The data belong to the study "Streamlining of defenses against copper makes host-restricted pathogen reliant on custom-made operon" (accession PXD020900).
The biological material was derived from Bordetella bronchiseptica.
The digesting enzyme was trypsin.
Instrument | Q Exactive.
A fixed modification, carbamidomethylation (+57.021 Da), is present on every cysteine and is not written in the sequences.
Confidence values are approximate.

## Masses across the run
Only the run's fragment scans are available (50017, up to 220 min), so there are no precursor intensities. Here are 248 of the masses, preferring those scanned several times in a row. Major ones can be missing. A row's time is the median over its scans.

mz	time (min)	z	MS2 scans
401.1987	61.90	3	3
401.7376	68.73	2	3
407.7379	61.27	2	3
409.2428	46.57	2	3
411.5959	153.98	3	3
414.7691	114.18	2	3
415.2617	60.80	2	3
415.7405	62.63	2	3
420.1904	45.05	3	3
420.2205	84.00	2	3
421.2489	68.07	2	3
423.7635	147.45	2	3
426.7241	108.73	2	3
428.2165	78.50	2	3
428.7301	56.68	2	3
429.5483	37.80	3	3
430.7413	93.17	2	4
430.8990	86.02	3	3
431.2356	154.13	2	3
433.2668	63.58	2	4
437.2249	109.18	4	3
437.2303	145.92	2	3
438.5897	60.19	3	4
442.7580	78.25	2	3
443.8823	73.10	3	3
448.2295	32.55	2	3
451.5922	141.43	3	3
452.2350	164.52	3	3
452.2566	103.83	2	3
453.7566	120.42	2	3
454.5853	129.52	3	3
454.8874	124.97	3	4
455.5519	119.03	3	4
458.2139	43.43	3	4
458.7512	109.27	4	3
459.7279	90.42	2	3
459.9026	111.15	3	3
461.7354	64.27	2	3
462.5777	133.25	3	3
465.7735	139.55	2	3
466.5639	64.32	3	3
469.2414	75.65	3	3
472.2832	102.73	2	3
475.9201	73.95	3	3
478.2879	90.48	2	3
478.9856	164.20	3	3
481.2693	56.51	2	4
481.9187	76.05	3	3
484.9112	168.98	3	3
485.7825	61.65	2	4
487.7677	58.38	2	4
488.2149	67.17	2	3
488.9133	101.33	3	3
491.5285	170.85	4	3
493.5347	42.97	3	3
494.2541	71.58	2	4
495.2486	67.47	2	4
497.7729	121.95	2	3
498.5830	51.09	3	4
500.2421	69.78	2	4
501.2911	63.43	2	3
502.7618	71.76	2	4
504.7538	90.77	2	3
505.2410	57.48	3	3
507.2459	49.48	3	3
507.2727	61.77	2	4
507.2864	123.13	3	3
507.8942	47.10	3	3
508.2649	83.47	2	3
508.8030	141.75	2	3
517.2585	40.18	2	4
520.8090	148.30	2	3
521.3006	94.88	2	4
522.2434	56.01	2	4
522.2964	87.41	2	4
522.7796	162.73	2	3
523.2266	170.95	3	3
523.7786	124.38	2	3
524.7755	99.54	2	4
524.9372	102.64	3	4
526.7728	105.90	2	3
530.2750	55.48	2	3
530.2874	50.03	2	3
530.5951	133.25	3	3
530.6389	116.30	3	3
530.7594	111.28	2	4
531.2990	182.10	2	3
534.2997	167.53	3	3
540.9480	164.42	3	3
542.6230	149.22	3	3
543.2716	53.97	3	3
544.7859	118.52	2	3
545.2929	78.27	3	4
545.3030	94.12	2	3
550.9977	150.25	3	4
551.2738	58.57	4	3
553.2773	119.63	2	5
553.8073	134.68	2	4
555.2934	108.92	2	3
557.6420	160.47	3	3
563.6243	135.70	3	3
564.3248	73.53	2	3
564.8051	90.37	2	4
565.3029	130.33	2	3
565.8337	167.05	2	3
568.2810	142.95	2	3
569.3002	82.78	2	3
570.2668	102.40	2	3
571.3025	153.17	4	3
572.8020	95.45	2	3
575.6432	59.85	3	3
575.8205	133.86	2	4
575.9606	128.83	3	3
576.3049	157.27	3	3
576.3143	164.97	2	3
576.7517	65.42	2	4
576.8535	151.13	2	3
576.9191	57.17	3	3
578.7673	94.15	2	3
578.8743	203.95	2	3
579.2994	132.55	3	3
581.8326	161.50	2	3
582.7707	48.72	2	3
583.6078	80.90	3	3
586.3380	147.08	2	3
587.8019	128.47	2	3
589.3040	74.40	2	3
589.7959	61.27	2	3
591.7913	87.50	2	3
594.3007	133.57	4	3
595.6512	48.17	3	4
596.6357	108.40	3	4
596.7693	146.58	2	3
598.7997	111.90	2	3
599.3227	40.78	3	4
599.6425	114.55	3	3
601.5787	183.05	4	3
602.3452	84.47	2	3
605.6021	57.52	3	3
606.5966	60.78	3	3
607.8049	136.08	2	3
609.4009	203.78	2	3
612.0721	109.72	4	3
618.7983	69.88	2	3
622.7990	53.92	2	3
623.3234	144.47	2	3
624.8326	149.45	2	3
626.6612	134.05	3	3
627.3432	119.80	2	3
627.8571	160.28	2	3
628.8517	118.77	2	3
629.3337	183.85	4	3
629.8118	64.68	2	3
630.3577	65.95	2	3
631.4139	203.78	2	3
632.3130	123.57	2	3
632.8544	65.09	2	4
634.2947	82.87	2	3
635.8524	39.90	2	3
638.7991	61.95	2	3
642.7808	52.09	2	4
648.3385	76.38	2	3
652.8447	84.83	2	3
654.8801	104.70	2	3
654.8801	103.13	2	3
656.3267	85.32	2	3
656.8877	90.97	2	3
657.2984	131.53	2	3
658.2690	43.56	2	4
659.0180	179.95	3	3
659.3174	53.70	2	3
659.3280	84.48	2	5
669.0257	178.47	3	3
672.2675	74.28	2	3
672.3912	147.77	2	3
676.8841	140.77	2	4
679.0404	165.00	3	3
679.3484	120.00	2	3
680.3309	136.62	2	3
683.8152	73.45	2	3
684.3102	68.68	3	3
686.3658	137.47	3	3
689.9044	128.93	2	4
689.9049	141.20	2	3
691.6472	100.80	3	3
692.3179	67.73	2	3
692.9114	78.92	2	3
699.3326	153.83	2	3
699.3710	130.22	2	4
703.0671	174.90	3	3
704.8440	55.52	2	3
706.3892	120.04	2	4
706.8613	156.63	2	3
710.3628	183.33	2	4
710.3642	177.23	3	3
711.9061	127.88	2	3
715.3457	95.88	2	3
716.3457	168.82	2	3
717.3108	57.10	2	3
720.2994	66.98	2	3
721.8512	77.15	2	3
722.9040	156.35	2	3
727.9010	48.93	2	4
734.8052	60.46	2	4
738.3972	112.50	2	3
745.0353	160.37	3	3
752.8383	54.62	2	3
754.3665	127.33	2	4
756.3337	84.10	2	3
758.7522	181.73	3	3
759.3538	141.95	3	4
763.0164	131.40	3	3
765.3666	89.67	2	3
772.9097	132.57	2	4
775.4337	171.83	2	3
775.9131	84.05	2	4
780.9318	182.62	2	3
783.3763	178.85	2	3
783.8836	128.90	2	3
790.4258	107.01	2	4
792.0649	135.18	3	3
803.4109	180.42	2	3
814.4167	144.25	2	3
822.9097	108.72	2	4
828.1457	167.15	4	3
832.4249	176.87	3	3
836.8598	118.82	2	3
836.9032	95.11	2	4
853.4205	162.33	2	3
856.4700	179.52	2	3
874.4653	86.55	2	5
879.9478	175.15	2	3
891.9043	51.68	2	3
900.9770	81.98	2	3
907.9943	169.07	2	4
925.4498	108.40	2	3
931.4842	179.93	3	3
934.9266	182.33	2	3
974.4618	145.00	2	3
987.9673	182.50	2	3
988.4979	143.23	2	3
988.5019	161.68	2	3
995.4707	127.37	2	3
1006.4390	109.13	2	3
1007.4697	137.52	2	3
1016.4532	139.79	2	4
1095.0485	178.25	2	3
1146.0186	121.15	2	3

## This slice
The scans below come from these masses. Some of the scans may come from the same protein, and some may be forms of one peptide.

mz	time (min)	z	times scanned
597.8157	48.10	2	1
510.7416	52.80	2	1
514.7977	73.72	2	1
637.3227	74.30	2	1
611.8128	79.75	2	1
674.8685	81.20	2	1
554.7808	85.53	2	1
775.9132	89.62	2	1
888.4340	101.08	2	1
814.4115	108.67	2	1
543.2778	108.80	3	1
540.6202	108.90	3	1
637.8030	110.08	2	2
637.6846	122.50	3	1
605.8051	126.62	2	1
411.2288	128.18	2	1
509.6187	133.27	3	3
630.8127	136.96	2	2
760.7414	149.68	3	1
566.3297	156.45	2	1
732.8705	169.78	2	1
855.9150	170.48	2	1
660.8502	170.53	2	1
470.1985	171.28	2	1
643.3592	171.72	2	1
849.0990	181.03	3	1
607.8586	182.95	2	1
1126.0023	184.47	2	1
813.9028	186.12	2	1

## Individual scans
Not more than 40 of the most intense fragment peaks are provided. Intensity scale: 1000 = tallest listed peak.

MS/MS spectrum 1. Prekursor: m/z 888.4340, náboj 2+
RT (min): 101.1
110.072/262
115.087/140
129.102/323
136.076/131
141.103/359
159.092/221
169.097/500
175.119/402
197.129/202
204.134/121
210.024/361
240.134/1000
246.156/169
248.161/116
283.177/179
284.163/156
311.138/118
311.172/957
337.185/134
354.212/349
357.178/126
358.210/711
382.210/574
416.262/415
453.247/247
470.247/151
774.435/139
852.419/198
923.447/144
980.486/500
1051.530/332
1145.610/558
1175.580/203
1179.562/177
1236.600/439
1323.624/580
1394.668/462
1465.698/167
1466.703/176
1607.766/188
Peptide: APAAAASGQAGASYADAVAR, probability 99%
Fragment assignments:
ion	m/z
imm Y	136.076
a2	141.103
b2	169.097
y1	175.119
b3	240.134
y2	246.156
a4	283.177
b4	311.172
a5	354.212
int(ADAV)	357.178
b5	382.210
y4	416.262
b6	453.247
y8	852.419
y9	923.447
y10	980.486
y11	1051.530
y12	1179.562
y13	1236.600
y14	1323.624
y15	1394.668
y16	1465.698
y16 iso1	1466.703
y18	1607.766

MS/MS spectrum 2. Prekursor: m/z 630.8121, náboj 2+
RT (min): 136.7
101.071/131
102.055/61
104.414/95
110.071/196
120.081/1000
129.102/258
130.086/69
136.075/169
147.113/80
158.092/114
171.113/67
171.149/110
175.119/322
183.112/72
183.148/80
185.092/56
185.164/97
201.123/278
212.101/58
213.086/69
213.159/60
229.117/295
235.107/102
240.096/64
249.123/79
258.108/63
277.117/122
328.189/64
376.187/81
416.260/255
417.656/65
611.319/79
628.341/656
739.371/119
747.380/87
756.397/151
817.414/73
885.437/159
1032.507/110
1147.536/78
Peptide: LDFEQPDLQR, probability 99%
Fragment assignments:
ion	m/z
imm Q	101.071
imm E	102.055
imm F	120.081
y1-NH3	158.092
y1	175.119
int(PD-CO)	185.092
a2	201.123
int(PD)	213.086
b2	229.117
int(EQ-H2O)	240.096
int(FE-CO)	249.123
int(EQ)	258.108
int(FE)	277.117
b3	376.187
y3	416.260
y5-NH3	611.319
y5	628.341
y6-NH3	739.371
y6	756.397
y7	885.437
y8	1032.507
y9	1147.536

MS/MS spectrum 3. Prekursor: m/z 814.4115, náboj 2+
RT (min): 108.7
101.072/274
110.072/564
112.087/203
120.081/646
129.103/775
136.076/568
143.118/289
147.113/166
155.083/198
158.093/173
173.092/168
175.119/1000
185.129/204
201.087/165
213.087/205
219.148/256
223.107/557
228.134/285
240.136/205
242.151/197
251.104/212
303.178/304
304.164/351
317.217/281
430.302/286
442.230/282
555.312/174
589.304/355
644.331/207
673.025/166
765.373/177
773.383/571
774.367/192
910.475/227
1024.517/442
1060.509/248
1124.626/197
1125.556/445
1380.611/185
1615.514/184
Peptide: VFGAQTGGHDELLAGR, probability 90%
Fragment assignments:
ion	m/z
imm Q	101.072
imm H	110.072
imm R-NH3	112.087
imm F	120.081
y1-NH3	158.093
y1	175.119
a2	219.148
int(LAG)	242.151
y3	303.178
b3	304.164
y8	910.475
y10	1024.517
y11	1125.556

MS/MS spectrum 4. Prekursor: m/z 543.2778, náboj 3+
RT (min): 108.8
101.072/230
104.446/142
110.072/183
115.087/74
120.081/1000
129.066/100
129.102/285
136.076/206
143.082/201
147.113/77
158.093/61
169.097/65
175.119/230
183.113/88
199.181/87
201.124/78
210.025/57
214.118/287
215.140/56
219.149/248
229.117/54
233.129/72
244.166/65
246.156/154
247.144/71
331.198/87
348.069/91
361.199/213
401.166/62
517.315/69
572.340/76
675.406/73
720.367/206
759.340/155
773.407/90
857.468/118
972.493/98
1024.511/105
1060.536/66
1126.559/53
Peptide: VFGAQTGGHDELLAGR, probability 90%
Fragment assignments:
ion	m/z
imm Q	101.072
imm H	110.072
imm F	120.081
y1-NH3	158.093
y1	175.119
a2	219.149
b2	247.144
y7	773.407
y10	1024.511
Apparently also in the isolation window: IDGDILQSPK [z=2] - y1 147.113, b2 229.117, y2 244.166, y3 331.198, b4 401.166, y5 572.340, y8 857.468, y9 972.493

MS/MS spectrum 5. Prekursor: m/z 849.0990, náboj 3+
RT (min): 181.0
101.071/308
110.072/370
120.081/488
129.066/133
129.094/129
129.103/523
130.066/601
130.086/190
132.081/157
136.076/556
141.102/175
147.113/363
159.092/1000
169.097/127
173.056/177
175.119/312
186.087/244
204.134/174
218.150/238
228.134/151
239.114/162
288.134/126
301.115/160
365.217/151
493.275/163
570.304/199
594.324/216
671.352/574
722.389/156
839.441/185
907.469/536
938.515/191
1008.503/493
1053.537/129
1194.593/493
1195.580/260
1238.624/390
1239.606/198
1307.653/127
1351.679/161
Peptide: VGYLHTPAVDGQIWTGQQTGAFAK, probability 99%
Fragment assignments:
ion	m/z
imm Q	101.071
imm H	110.072
imm F	120.081
int(GA)	129.066
a2	129.103
y1-NH3	130.086
imm Y	136.076
int(PA-CO)	141.102
y1	147.113
imm W	159.092
int(PA)	169.097
int(DG)	173.056
int(GQ)	186.087
y2	218.150
int(HT)	239.114
int(WT)	288.134
int(DGQ)	301.115
y3	365.217
y5	493.275
b5	570.304
y6	594.324
b6	671.352
y7	722.389
b8	839.441
y9	907.469
b9	938.515
y10	1008.503
b10	1053.537
y11	1194.593
b12	1238.624
y12	1307.653
b13	1351.679

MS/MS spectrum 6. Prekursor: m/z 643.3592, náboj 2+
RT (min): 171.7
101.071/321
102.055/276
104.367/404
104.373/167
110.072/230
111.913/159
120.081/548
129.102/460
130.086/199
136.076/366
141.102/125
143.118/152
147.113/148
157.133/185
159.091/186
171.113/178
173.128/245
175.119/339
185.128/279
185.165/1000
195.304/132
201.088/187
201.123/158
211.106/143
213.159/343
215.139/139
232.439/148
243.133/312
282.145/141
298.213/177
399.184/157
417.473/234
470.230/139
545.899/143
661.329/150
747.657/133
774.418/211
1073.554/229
Peptide: VIEAVLEWQAK, probability 70%; else none of these, probability 30%
Fragment assignments:
ion	m/z
imm Q	101.071
imm E	102.055
y1-H2O	129.102
y1-NH3	130.086
y1	147.113
imm W	159.091
a2	185.165
y2-NH3	201.123
b2	213.159
y5	661.329
y6	774.418
y9	1073.554

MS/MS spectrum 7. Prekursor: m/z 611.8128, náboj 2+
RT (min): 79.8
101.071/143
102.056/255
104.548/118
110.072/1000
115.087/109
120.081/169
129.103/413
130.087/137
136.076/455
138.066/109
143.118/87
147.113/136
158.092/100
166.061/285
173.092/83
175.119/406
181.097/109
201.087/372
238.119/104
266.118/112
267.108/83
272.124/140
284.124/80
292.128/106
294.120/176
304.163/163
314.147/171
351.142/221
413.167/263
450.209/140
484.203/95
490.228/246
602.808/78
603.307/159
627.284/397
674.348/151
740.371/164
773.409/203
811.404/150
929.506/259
Peptide: [+27.9949]-HQGVVAVAEER, probability 90%
Fragment assignments:
ion	m/z
imm Q	101.071
imm E	102.056
imm H	110.072
a1	138.066
y1-NH3	158.092
b1	166.061
int(AE-CO)	173.092
y1	175.119
int(AE)	201.087
b2	294.120
y2	304.163
b3	351.142
b4	450.209
precursor-H2O^2	602.808
y5	603.307
y6	674.348
y7	773.409
y9	929.506

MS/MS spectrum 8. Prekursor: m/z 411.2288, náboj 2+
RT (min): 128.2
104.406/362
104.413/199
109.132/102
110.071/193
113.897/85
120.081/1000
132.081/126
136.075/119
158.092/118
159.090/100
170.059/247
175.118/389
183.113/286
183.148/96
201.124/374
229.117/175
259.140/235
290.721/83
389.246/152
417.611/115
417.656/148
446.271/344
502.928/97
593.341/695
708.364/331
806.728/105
Peptide: LDFGLTR, probability 99%
Fragment assignments:
ion	m/z
imm F	120.081
y1-NH3	158.092
y1	175.118
a2	201.124
b2	229.117
y2-NH3	259.140
y3	389.246
y4	446.271
y5	593.341
y6	708.364

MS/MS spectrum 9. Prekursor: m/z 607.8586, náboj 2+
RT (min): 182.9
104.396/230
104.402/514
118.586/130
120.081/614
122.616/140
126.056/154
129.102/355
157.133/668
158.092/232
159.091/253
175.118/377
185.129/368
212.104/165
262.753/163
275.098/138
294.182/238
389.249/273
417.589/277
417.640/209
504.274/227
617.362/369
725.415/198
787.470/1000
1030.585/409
Peptide: LASGVGLLDLTR, probability 99%
Fragment assignments:
ion	m/z
a2	157.133
y1-NH3	158.092
y1	175.118
b2	185.129
y3	389.249
y4	504.274
y5	617.362
y7	787.470
y10	1030.585

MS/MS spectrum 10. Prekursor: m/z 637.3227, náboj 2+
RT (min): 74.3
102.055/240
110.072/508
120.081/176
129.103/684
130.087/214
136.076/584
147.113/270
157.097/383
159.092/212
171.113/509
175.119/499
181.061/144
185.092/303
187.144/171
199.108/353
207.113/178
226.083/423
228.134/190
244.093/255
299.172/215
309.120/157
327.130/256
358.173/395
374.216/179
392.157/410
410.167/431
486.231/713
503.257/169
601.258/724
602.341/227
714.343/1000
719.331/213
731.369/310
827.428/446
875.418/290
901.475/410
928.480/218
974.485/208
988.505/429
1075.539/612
Peptide: TPSSGLEVEAQR, probability 99%
Fragment assignments:
ion	m/z
imm E	102.055
a2	171.113
y1	175.119
b2	199.108
y3	374.216
y4-NH3	486.231
y4	503.257
y6-NH3	714.343
y6	731.369
y7-NH3	827.428
y8	901.475
y9	988.505
y10	1075.539

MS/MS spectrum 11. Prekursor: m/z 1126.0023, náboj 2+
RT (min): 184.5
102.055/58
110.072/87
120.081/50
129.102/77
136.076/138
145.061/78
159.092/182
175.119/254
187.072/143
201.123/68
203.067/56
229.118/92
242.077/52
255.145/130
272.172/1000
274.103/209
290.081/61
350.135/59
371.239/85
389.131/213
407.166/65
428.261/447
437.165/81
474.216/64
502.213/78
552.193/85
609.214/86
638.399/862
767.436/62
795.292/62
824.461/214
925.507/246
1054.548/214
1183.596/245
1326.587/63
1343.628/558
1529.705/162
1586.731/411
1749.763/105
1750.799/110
Peptide: IDSGEYGWCEETGEPIGVPR, probability 99%
Fragment assignments:
ion	m/z
imm E	102.055
imm Y	136.076
int(SG)	145.061
imm W	159.092
y1	175.119
int(GE)	187.072
a2	201.123
int(DS)	203.067
b2	229.118
y2-NH3	255.145
y2	272.172
int(SGE)	274.103
int(CE)	290.081
int(GEY)	350.135
y3	371.239
int(DSGE)	389.131
y4	428.261
int(SGEY)	437.165
a5	474.216
b5	502.213
y6	638.399
y7	767.436
y8	824.461
y9	925.507
y10	1054.548
y11	1183.596
y12-NH3	1326.587
y12	1343.628
y13	1529.705
y14	1586.731

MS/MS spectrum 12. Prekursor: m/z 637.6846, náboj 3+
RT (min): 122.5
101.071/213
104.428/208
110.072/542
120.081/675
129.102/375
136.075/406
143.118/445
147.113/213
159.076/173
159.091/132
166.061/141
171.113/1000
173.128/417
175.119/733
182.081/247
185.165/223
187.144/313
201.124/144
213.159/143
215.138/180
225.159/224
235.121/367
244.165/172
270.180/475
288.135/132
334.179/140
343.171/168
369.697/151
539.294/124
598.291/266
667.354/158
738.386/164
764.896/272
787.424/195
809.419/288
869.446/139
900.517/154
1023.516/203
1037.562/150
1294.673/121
Peptide: VAVIPHEQHIEVAVVDR, probability 99%
Fragment assignments:
ion	m/z
imm Q	101.071
imm H	110.072
a2	143.118
b2	171.113
y1	175.119
b3	270.180
y13^2	764.896
y7	787.424
y8	900.517
y9	1037.562
y11	1294.673

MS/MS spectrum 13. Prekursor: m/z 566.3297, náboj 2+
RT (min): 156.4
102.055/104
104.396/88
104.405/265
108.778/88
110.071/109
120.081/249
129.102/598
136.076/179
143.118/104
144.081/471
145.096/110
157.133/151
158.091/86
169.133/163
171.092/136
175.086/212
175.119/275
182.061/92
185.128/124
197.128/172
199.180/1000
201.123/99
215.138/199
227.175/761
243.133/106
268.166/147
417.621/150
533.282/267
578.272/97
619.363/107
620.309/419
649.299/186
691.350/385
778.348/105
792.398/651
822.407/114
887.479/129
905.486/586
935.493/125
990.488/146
Peptide: LLLTASGGPFR, probability 99%
Fragment assignments:
ion	m/z
imm F	120.081
y1-NH3	158.091
y1	175.119
int(LT-H2O)	197.128
a2	199.180
int(LT)	215.138
b2	227.175
y5	533.282
y6	620.309
y7	691.350
y8	792.398
y9-H2O	887.479
y9	905.486

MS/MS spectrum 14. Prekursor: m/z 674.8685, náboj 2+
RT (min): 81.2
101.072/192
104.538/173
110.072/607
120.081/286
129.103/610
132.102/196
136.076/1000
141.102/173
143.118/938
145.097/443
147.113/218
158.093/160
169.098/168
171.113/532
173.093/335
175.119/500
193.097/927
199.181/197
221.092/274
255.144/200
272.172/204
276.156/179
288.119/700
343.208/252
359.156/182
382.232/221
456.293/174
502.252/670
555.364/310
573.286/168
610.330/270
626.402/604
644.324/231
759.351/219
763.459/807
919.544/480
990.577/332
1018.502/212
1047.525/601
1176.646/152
Peptide: TADAAGVHAVIAPR, probability 99%
Fragment assignments:
ion	m/z
imm H	110.072
int(AP-CO)	141.102
int(AV-CO)	143.118
a2	145.097
y1-NH3	158.093
int(AP)	169.098
int(AV)	171.113
b2	173.093
y1	175.119
y2-NH3	255.144
y2	272.172
b3	288.119
y3	343.208
b4	359.156
y7^2	382.232
y4	456.293
y5	555.364
y6	626.402
y7	763.459
y9	919.544
y10	990.577
y12	1176.646

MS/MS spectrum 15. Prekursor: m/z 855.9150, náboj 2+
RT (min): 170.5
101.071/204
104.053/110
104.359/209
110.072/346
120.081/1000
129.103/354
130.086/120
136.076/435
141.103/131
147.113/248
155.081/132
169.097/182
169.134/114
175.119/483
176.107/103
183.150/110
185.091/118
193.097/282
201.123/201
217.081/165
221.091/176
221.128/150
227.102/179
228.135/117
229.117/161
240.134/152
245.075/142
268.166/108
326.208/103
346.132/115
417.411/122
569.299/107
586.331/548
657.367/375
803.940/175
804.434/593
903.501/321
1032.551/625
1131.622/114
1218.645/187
Peptide: FTDESVEVFAPSVQR, probability 90%
Fragment assignments:
ion	m/z
imm Q	101.071
imm F	120.081
int(AP-CO)	141.103
int(AP)	169.097
y1	175.119
int(PS)	185.091
int(VE-CO)	201.123
int(TD)	217.081
a2	221.128
int(VQ)	228.135
int(VE)	229.117
int(DE)	245.075
y5-NH3	569.299
y5	586.331
y6	657.367
y7	804.434
y8	903.501
y9	1032.551
y10	1131.622
y11	1218.645

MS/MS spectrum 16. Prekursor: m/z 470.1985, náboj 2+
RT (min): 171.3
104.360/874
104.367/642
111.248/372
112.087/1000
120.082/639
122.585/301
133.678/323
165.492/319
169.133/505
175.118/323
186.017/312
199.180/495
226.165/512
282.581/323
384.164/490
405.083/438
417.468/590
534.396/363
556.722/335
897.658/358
Peptide: no peptide assigned

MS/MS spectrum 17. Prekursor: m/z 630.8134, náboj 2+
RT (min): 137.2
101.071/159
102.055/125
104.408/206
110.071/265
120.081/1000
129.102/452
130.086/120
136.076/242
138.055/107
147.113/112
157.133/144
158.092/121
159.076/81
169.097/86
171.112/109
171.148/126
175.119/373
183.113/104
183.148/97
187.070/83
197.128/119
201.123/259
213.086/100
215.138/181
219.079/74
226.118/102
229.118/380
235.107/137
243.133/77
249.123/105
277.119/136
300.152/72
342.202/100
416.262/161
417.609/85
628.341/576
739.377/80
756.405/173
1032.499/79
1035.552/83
The same precursor as scan 2. The peaks in common include scan 2's b2, y1, y3, y5 and y6.
Peptide: LDFEQPDLQR, probability 99%
Fragment assignments:
ion	m/z
imm Q	101.071
imm E	102.055
imm F	120.081
y1-NH3	158.092
y1	175.119
a2	201.123
int(PD)	213.086
int(QP)	226.118
b2	229.118
int(FE-CO)	249.123
int(FE)	277.119
y3	416.262
y5	628.341
y6-NH3	739.377
y6	756.405

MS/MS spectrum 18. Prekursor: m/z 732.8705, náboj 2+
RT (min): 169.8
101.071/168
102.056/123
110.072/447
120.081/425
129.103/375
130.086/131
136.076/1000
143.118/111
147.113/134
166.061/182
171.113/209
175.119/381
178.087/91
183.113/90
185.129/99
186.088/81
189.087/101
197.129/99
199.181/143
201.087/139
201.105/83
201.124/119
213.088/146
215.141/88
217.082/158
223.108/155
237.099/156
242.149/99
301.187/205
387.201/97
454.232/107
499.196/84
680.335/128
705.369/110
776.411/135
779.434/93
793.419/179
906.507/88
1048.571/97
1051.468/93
Peptide: SEAEAALIAETGFR, probability 90%
Fragment assignments:
ion	m/z
imm E	102.056
imm F	120.081
y1	175.119
a2	189.087
b2	217.082
y6	680.335
y7	793.419
y8	906.507
y10	1048.571

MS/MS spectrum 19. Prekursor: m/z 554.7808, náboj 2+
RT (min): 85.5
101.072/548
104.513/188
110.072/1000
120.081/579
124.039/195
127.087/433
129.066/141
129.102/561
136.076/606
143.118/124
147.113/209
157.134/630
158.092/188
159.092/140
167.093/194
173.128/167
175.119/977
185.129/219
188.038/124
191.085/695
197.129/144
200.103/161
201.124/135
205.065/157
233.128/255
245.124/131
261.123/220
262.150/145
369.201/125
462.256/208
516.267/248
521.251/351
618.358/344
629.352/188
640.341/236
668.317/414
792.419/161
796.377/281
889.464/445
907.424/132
Peptide: LAQQFGAMSR, probability 99%
Fragment assignments:
ion	m/z
imm Q	101.072
imm F	120.081
a2	157.134
y1-NH3	158.092
y1	175.119
b2	185.129
y2-NH3	245.124
y2	262.150
y5	521.251
y6	668.317
y7	796.377
Apparently also in the isolation window: M[+15.9949]APYIFGHR [z=2] - y3 369.201, y4 516.267, y5 629.352, y6 792.419, y7 889.464

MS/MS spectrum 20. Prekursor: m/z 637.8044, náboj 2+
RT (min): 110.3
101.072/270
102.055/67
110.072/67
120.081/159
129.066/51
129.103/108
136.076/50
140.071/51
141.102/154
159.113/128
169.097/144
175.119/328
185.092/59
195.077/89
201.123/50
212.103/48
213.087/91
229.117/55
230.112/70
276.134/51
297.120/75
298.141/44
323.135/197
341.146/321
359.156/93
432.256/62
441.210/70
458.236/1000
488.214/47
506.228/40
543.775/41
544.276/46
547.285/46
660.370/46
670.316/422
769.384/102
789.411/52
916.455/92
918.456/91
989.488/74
Peptide: ETQFVPDPADR, probability 99%
Fragment assignments:
ion	m/z
imm Q	101.072
a1	102.055
imm F	120.081
int(PA-CO)	141.102
int(PA)	169.097
y1	175.119
int(TQ-H2O)	212.103
b2-H2O	213.087
int(TQ)	230.112
int(QF)	276.134
b3-H2O	341.146
b3	359.156
y4-NH3	441.210
y4	458.236
b4-H2O	488.214
b4	506.228
y6	670.316
y7	769.384
y8	916.455

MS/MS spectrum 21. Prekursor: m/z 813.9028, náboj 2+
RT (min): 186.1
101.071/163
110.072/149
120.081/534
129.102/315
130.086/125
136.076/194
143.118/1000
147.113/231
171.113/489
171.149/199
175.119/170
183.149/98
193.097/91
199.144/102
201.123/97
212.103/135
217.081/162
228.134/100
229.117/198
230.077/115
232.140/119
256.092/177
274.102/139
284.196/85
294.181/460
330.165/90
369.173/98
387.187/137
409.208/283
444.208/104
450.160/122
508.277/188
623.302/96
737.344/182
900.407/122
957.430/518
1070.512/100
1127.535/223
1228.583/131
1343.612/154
Peptide: not identified

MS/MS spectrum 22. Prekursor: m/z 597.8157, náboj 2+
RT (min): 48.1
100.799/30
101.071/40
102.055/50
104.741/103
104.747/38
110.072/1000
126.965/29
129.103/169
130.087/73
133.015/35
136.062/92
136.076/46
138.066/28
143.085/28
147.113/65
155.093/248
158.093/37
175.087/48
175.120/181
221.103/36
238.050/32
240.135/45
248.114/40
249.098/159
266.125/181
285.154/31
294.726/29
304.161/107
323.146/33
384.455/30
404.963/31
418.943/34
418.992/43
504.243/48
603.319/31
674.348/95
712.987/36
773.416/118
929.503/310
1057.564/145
Relative to scan 7, this peptide measures about 27.99 Da lighter. Shared peaks include scan 7's y1, y2, y6, y7 and y9. Shifted by that mass: scan 7's b2 to 266.125, b3 to 323.146.
Peptide: HQGVVAVAEER, probability 99%
Fragment assignments:
ion	m/z
imm Q	101.071
imm E	102.055
imm H	110.072
y1-NH3	158.093
y1	175.120
b2-H2O	248.114
b2-NH3	249.098
b2	266.125
int(QGV)	285.154
y2	304.161
b3	323.146
y4	504.243
y6	674.348
y7	773.416
y9	929.503
y10	1057.564

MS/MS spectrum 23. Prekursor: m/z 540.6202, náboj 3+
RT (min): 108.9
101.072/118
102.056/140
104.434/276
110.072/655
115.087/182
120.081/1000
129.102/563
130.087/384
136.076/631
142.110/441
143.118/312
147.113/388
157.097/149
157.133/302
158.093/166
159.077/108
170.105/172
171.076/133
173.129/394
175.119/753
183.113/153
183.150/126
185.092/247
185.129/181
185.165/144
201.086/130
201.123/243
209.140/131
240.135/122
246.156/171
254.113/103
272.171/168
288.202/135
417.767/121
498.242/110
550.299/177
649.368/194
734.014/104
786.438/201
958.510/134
Peptide: ISTTTGTTAHVFLDR, probability 90%
Fragment assignments:
ion	m/z
imm H	110.072
imm F	120.081
y1-NH3	158.093
a2	173.129
y1	175.119
b2-H2O	183.113
b2	201.123
y4	550.299
y5	649.368
y8	958.510

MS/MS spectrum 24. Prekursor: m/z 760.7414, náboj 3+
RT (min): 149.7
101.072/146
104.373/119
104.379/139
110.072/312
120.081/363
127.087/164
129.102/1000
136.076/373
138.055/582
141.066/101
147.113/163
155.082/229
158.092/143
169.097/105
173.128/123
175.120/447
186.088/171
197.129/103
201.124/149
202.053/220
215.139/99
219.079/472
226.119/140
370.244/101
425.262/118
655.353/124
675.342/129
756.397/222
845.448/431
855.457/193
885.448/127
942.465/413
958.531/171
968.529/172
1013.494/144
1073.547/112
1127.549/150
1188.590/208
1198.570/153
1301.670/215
Peptide: LKQLEQDILANAGETTEHLR via the M+1 peak, probability 98%
Fragment assignments:
ion	m/z
imm Q	101.072
imm H	110.072
y1-NH3	158.092
y1	175.120
b3	370.244
y3	425.262
y5	655.353
y6	756.397
b7	855.457
y7	885.448
y8	942.465
b8	968.529
y9	1013.494
y10	1127.549
y11	1198.570

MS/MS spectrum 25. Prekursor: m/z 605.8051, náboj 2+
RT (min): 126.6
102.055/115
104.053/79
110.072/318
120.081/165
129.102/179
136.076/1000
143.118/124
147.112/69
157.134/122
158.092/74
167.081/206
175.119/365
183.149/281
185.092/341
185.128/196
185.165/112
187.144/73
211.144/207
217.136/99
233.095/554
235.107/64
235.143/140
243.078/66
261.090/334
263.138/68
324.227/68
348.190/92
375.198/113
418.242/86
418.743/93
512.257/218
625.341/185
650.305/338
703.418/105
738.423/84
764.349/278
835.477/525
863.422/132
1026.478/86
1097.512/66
Peptide: IAYVNPAFCR, probability 99%
Fragment assignments:
ion	m/z
imm F	120.081
imm Y	136.076
a2	157.134
y1-NH3	158.092
y1	175.119
b2	185.128
b3	348.190
y5	650.305
y6	764.349
y7	863.422
y8	1026.478
y9	1097.512
Apparently also in the isolation window: EMLPLLHAER [z=2] - b2 261.090, y3 375.198, y4 512.257, y5 625.341, y6 738.423, y7 835.477

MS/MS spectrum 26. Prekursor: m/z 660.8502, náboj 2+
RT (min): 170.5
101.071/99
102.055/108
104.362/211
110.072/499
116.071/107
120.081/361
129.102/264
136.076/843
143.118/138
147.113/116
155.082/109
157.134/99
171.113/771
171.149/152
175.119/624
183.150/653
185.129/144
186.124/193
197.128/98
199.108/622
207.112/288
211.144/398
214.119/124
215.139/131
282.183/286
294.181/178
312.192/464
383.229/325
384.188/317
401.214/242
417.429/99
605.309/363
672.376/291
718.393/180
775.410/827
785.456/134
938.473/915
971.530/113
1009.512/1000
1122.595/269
Peptide: TPIAYGLGFPER, probability 99%
Fragment assignments:
ion	m/z
imm E	102.055
imm F	120.081
imm Y	136.076
int(IA-CO)	157.134
a2	171.113
y1	175.119
int(PI-CO)	183.150
int(IA)	185.129
b2	199.108
int(PI)	211.144
int(PIA)	282.183
b3-H2O	294.181
b3	312.192
b4	383.229
y3-NH3	384.188
y3	401.214
y5	605.309
y6	718.393
y7	775.410
y8	938.473
y9	1009.512
y10	1122.595

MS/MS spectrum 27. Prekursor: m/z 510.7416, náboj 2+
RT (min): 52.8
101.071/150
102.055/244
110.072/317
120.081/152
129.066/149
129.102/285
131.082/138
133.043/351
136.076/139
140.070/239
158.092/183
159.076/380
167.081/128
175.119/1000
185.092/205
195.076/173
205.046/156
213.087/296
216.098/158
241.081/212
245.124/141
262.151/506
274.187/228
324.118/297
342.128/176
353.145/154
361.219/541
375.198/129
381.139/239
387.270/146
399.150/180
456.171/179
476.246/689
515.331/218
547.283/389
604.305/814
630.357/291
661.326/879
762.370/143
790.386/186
Peptide: ETCDQLVR, probability 99%
Fragment assignments:
ion	m/z
imm Q	101.071
a1	102.055
imm C(cam)	133.043
y1-NH3	158.092
y1	175.119
b2-H2O	213.087
y2	274.187
y3	387.270
y4	515.331
y5	630.357
y6	790.386
Apparently also in the isolation window: QETGGADVSR [z=2] - y2 262.151, y3 361.219, y4 476.246, y5 547.283, y6 604.305, y7 661.326, y8 762.370

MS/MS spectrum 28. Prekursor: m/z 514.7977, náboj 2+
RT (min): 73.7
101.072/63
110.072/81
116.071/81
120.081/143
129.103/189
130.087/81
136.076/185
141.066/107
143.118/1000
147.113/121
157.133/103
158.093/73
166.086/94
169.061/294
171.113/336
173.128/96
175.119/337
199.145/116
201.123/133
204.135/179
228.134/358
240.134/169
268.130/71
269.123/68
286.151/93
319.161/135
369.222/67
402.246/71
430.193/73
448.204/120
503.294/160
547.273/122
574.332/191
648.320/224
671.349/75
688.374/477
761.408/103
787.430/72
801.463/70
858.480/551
Peptide: AVGLNATVQR, probability 99%
Fragment assignments:
ion	m/z
imm Q	101.072
a2	143.118
y1-NH3	158.093
b2	171.113
int(TV-CO)	173.128
y1	175.119
int(TV)	201.123
b3	228.134
y2-NH3	286.151
y3	402.246
y4	503.294
y5	574.332
y6-NH3	671.349
y6	688.374
y7	801.463
y8	858.480

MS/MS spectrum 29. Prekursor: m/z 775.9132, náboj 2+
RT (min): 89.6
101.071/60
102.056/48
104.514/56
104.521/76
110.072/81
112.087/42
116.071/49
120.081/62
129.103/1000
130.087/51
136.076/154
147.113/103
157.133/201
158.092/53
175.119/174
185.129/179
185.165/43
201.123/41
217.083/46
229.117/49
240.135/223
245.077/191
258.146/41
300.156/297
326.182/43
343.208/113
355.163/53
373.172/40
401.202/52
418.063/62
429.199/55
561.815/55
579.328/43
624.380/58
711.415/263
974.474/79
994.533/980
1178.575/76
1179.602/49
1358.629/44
Peptide: ALDEKPADSPALPAR, probability 99%
Fragment assignments:
ion	m/z
imm E	102.056
imm R-NH3	112.087
a2	157.133
y1-NH3	158.092
y1	175.119
b2	185.129
int(LD-CO)	201.123
int(DE-CO)	217.083
int(LD)	229.117
int(EK-H2O)	240.135
int(DE)	245.077
int(EK)	258.146
b3	300.156
y3-NH3	326.182
y3	343.208
int(DEK-H2O)	355.163
int(DEK)	373.172
a4	401.202
b4	429.199
y11^2	561.815
y6	624.380
y7	711.415
y10	994.533

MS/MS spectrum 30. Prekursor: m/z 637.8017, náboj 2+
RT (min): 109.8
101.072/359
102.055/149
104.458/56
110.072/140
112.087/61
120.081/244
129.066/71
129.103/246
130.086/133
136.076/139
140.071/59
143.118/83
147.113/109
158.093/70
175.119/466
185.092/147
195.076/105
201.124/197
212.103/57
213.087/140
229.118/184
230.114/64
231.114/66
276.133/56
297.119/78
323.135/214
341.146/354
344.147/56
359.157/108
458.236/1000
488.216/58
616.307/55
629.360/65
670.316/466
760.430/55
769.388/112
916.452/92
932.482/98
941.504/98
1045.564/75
Same precursor as scan 20. The peaks in common include that scan's b3, y1, y4, y6, y7 and y8.
Peptide: ETQFVPDPADR, probability 99%
Fragment assignments:
ion	m/z
imm Q	101.072
a1	102.055
imm R-NH3	112.087
imm F	120.081
y1-NH3	158.093
y1	175.119
int(TQ-H2O)	212.103
b2-H2O	213.087
int(TQ)	230.114
int(QF)	276.133
b3-H2O	341.146
b3	359.157
y4	458.236
b4-H2O	488.216
y6	670.316
y7	769.388
y8	916.452

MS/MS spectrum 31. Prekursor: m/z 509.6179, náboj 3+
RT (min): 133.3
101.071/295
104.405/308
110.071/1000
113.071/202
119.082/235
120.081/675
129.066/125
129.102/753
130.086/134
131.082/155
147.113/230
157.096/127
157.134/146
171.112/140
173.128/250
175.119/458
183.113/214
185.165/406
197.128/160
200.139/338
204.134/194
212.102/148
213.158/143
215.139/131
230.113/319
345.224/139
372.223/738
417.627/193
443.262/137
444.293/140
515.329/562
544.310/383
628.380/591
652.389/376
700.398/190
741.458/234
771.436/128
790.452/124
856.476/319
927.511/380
Peptide: ASTQVLAGFHAVVAR, probability 99%
Fragment assignments:
ion	m/z
imm Q	101.071
imm H	110.071
imm F	120.081
a2	131.082
y1	175.119
y3	345.224
y4	444.293
y5	515.329
y6	652.389
y8	856.476
y9	927.511

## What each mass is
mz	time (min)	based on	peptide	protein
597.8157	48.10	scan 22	HQGVVAVAEER	rlmB
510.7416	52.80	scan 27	ETCDQLVR	rlmB
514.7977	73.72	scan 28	AVGLNATVQR	rlmB
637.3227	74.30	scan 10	TPSSGLEVEAQR	histidine kinase (A0ABR4RHF2)
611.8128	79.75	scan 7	[+27.9949]-HQGVVAVAEER	rlmB
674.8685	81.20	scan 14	TADAAGVHAVIAPR	rlmB
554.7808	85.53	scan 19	LAQQFGAMSR	Cyclic diguanylate phosphodiesterase (EAL) domain protein (A0ABR4RHF7)
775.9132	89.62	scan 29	ALDEKPADSPALPAR	Cyclic diguanylate phosphodiesterase (EAL) domain protein (A0ABR4RHF7)
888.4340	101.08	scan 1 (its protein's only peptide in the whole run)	APAAAASGQAGASYADAVAR	Periplasmic serine peptidase DegS (A0ABR4RL38) (rests on one peptide)
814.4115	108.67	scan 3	VFGAQTGGHDELLAGR	histidine kinase (A0ABR4RHF2)
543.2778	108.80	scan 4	VFGAQTGGHDELLAGR	histidine kinase (A0ABR4RHF2)
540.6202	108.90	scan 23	ISTTTGTTAHVFLDR	NMT1/THI5-like protein (A0ABR4RG59)
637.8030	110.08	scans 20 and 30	ETQFVPDPADR	dksA
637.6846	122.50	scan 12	VAVIPHEQHIEVAVVDR	histidine kinase (A0ABR4RHF2)
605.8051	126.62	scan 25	IAYVNPAFCR	histidine kinase (A0ABR4RHF2)
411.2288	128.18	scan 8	LDFGLTR	Cyclic diguanylate phosphodiesterase (EAL) domain protein (A0ABR4RHF7)
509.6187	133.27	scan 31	ASTQVLAGFHAVVAR	rlmB
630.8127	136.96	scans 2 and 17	LDFEQPDLQR	dxr
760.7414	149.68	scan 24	LKQLEQDILANAGETTEHLR via the M+1 peak	dksA
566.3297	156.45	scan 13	LLLTASGGPFR	dxr
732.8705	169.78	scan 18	SEAEAALIAETGFR	histidine kinase (A0ABR4RHF2)
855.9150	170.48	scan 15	FTDESVEVFAPSVQR	histidine kinase (A0ABR4RHF2)
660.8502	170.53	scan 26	TPIAYGLGFPER	dxr
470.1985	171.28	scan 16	unassigned	-
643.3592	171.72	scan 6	VIEAVLEWQAK (uncertain)	dxr, if the peptide is right
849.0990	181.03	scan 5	VGYLHTPAVDGQIWTGQQTGAFAK	NMT1/THI5-like protein (A0ABR4RG59)
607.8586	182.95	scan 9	LASGVGLLDLTR	dxr
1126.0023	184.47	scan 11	IDSGEYGWCEETGEPIGVPR	dksA
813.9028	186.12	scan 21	unassigned	-

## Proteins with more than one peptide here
- Scans 2, 9, 13, 17 and 26: 4 peptides of 1-deoxy-D-xylulose 5-phosphate reductoisomerase (dxr, Q7WJ88). These scans cover residues 182-192, 279-302 and 306-315 of its 399 residues. Scan 6 may belong here too.
- Scans 3, 4, 10, 12, 15, 18 and 25: 6 peptides of histidine kinase (L490_2335, A0ABR4RHF2). These scans cover residues 94-107, 127-136, 175-186, 268-283, 287-301 and 493-509 of its 584 residues.
- Scans 5 and 23: 2 peptides of NMT1/THI5-like protein (L490_2257, A0ABR4RG59). These scans cover residues 36-59 and 136-150 of its 335 residues.
- Scans 7, 14, 22, 27, 28 and 31: 5 peptides of 23S rRNA (guanosine-2'-O-)-methyltransferase RlmB (rlmB, Q7WKX5). These scans cover residues 2-16, 69-79, 116-129, 132-141 and 209-216 of its 245 residues.
- Scans 8, 19 and 29: 3 peptides of Cyclic diguanylate phosphodiesterase (EAL) domain protein (L490_0939, A0ABR4RHF7). These scans cover residues 256-270, 389-395 and 572-581 of its 658 residues.
- Scans 11, 20, 24 and 30: 3 peptides of RNA polymerase-binding transcription factor DksA (dksA, A0ABR4RIQ0). These scans cover residues 48-78 and 109-128 of its 154 residues.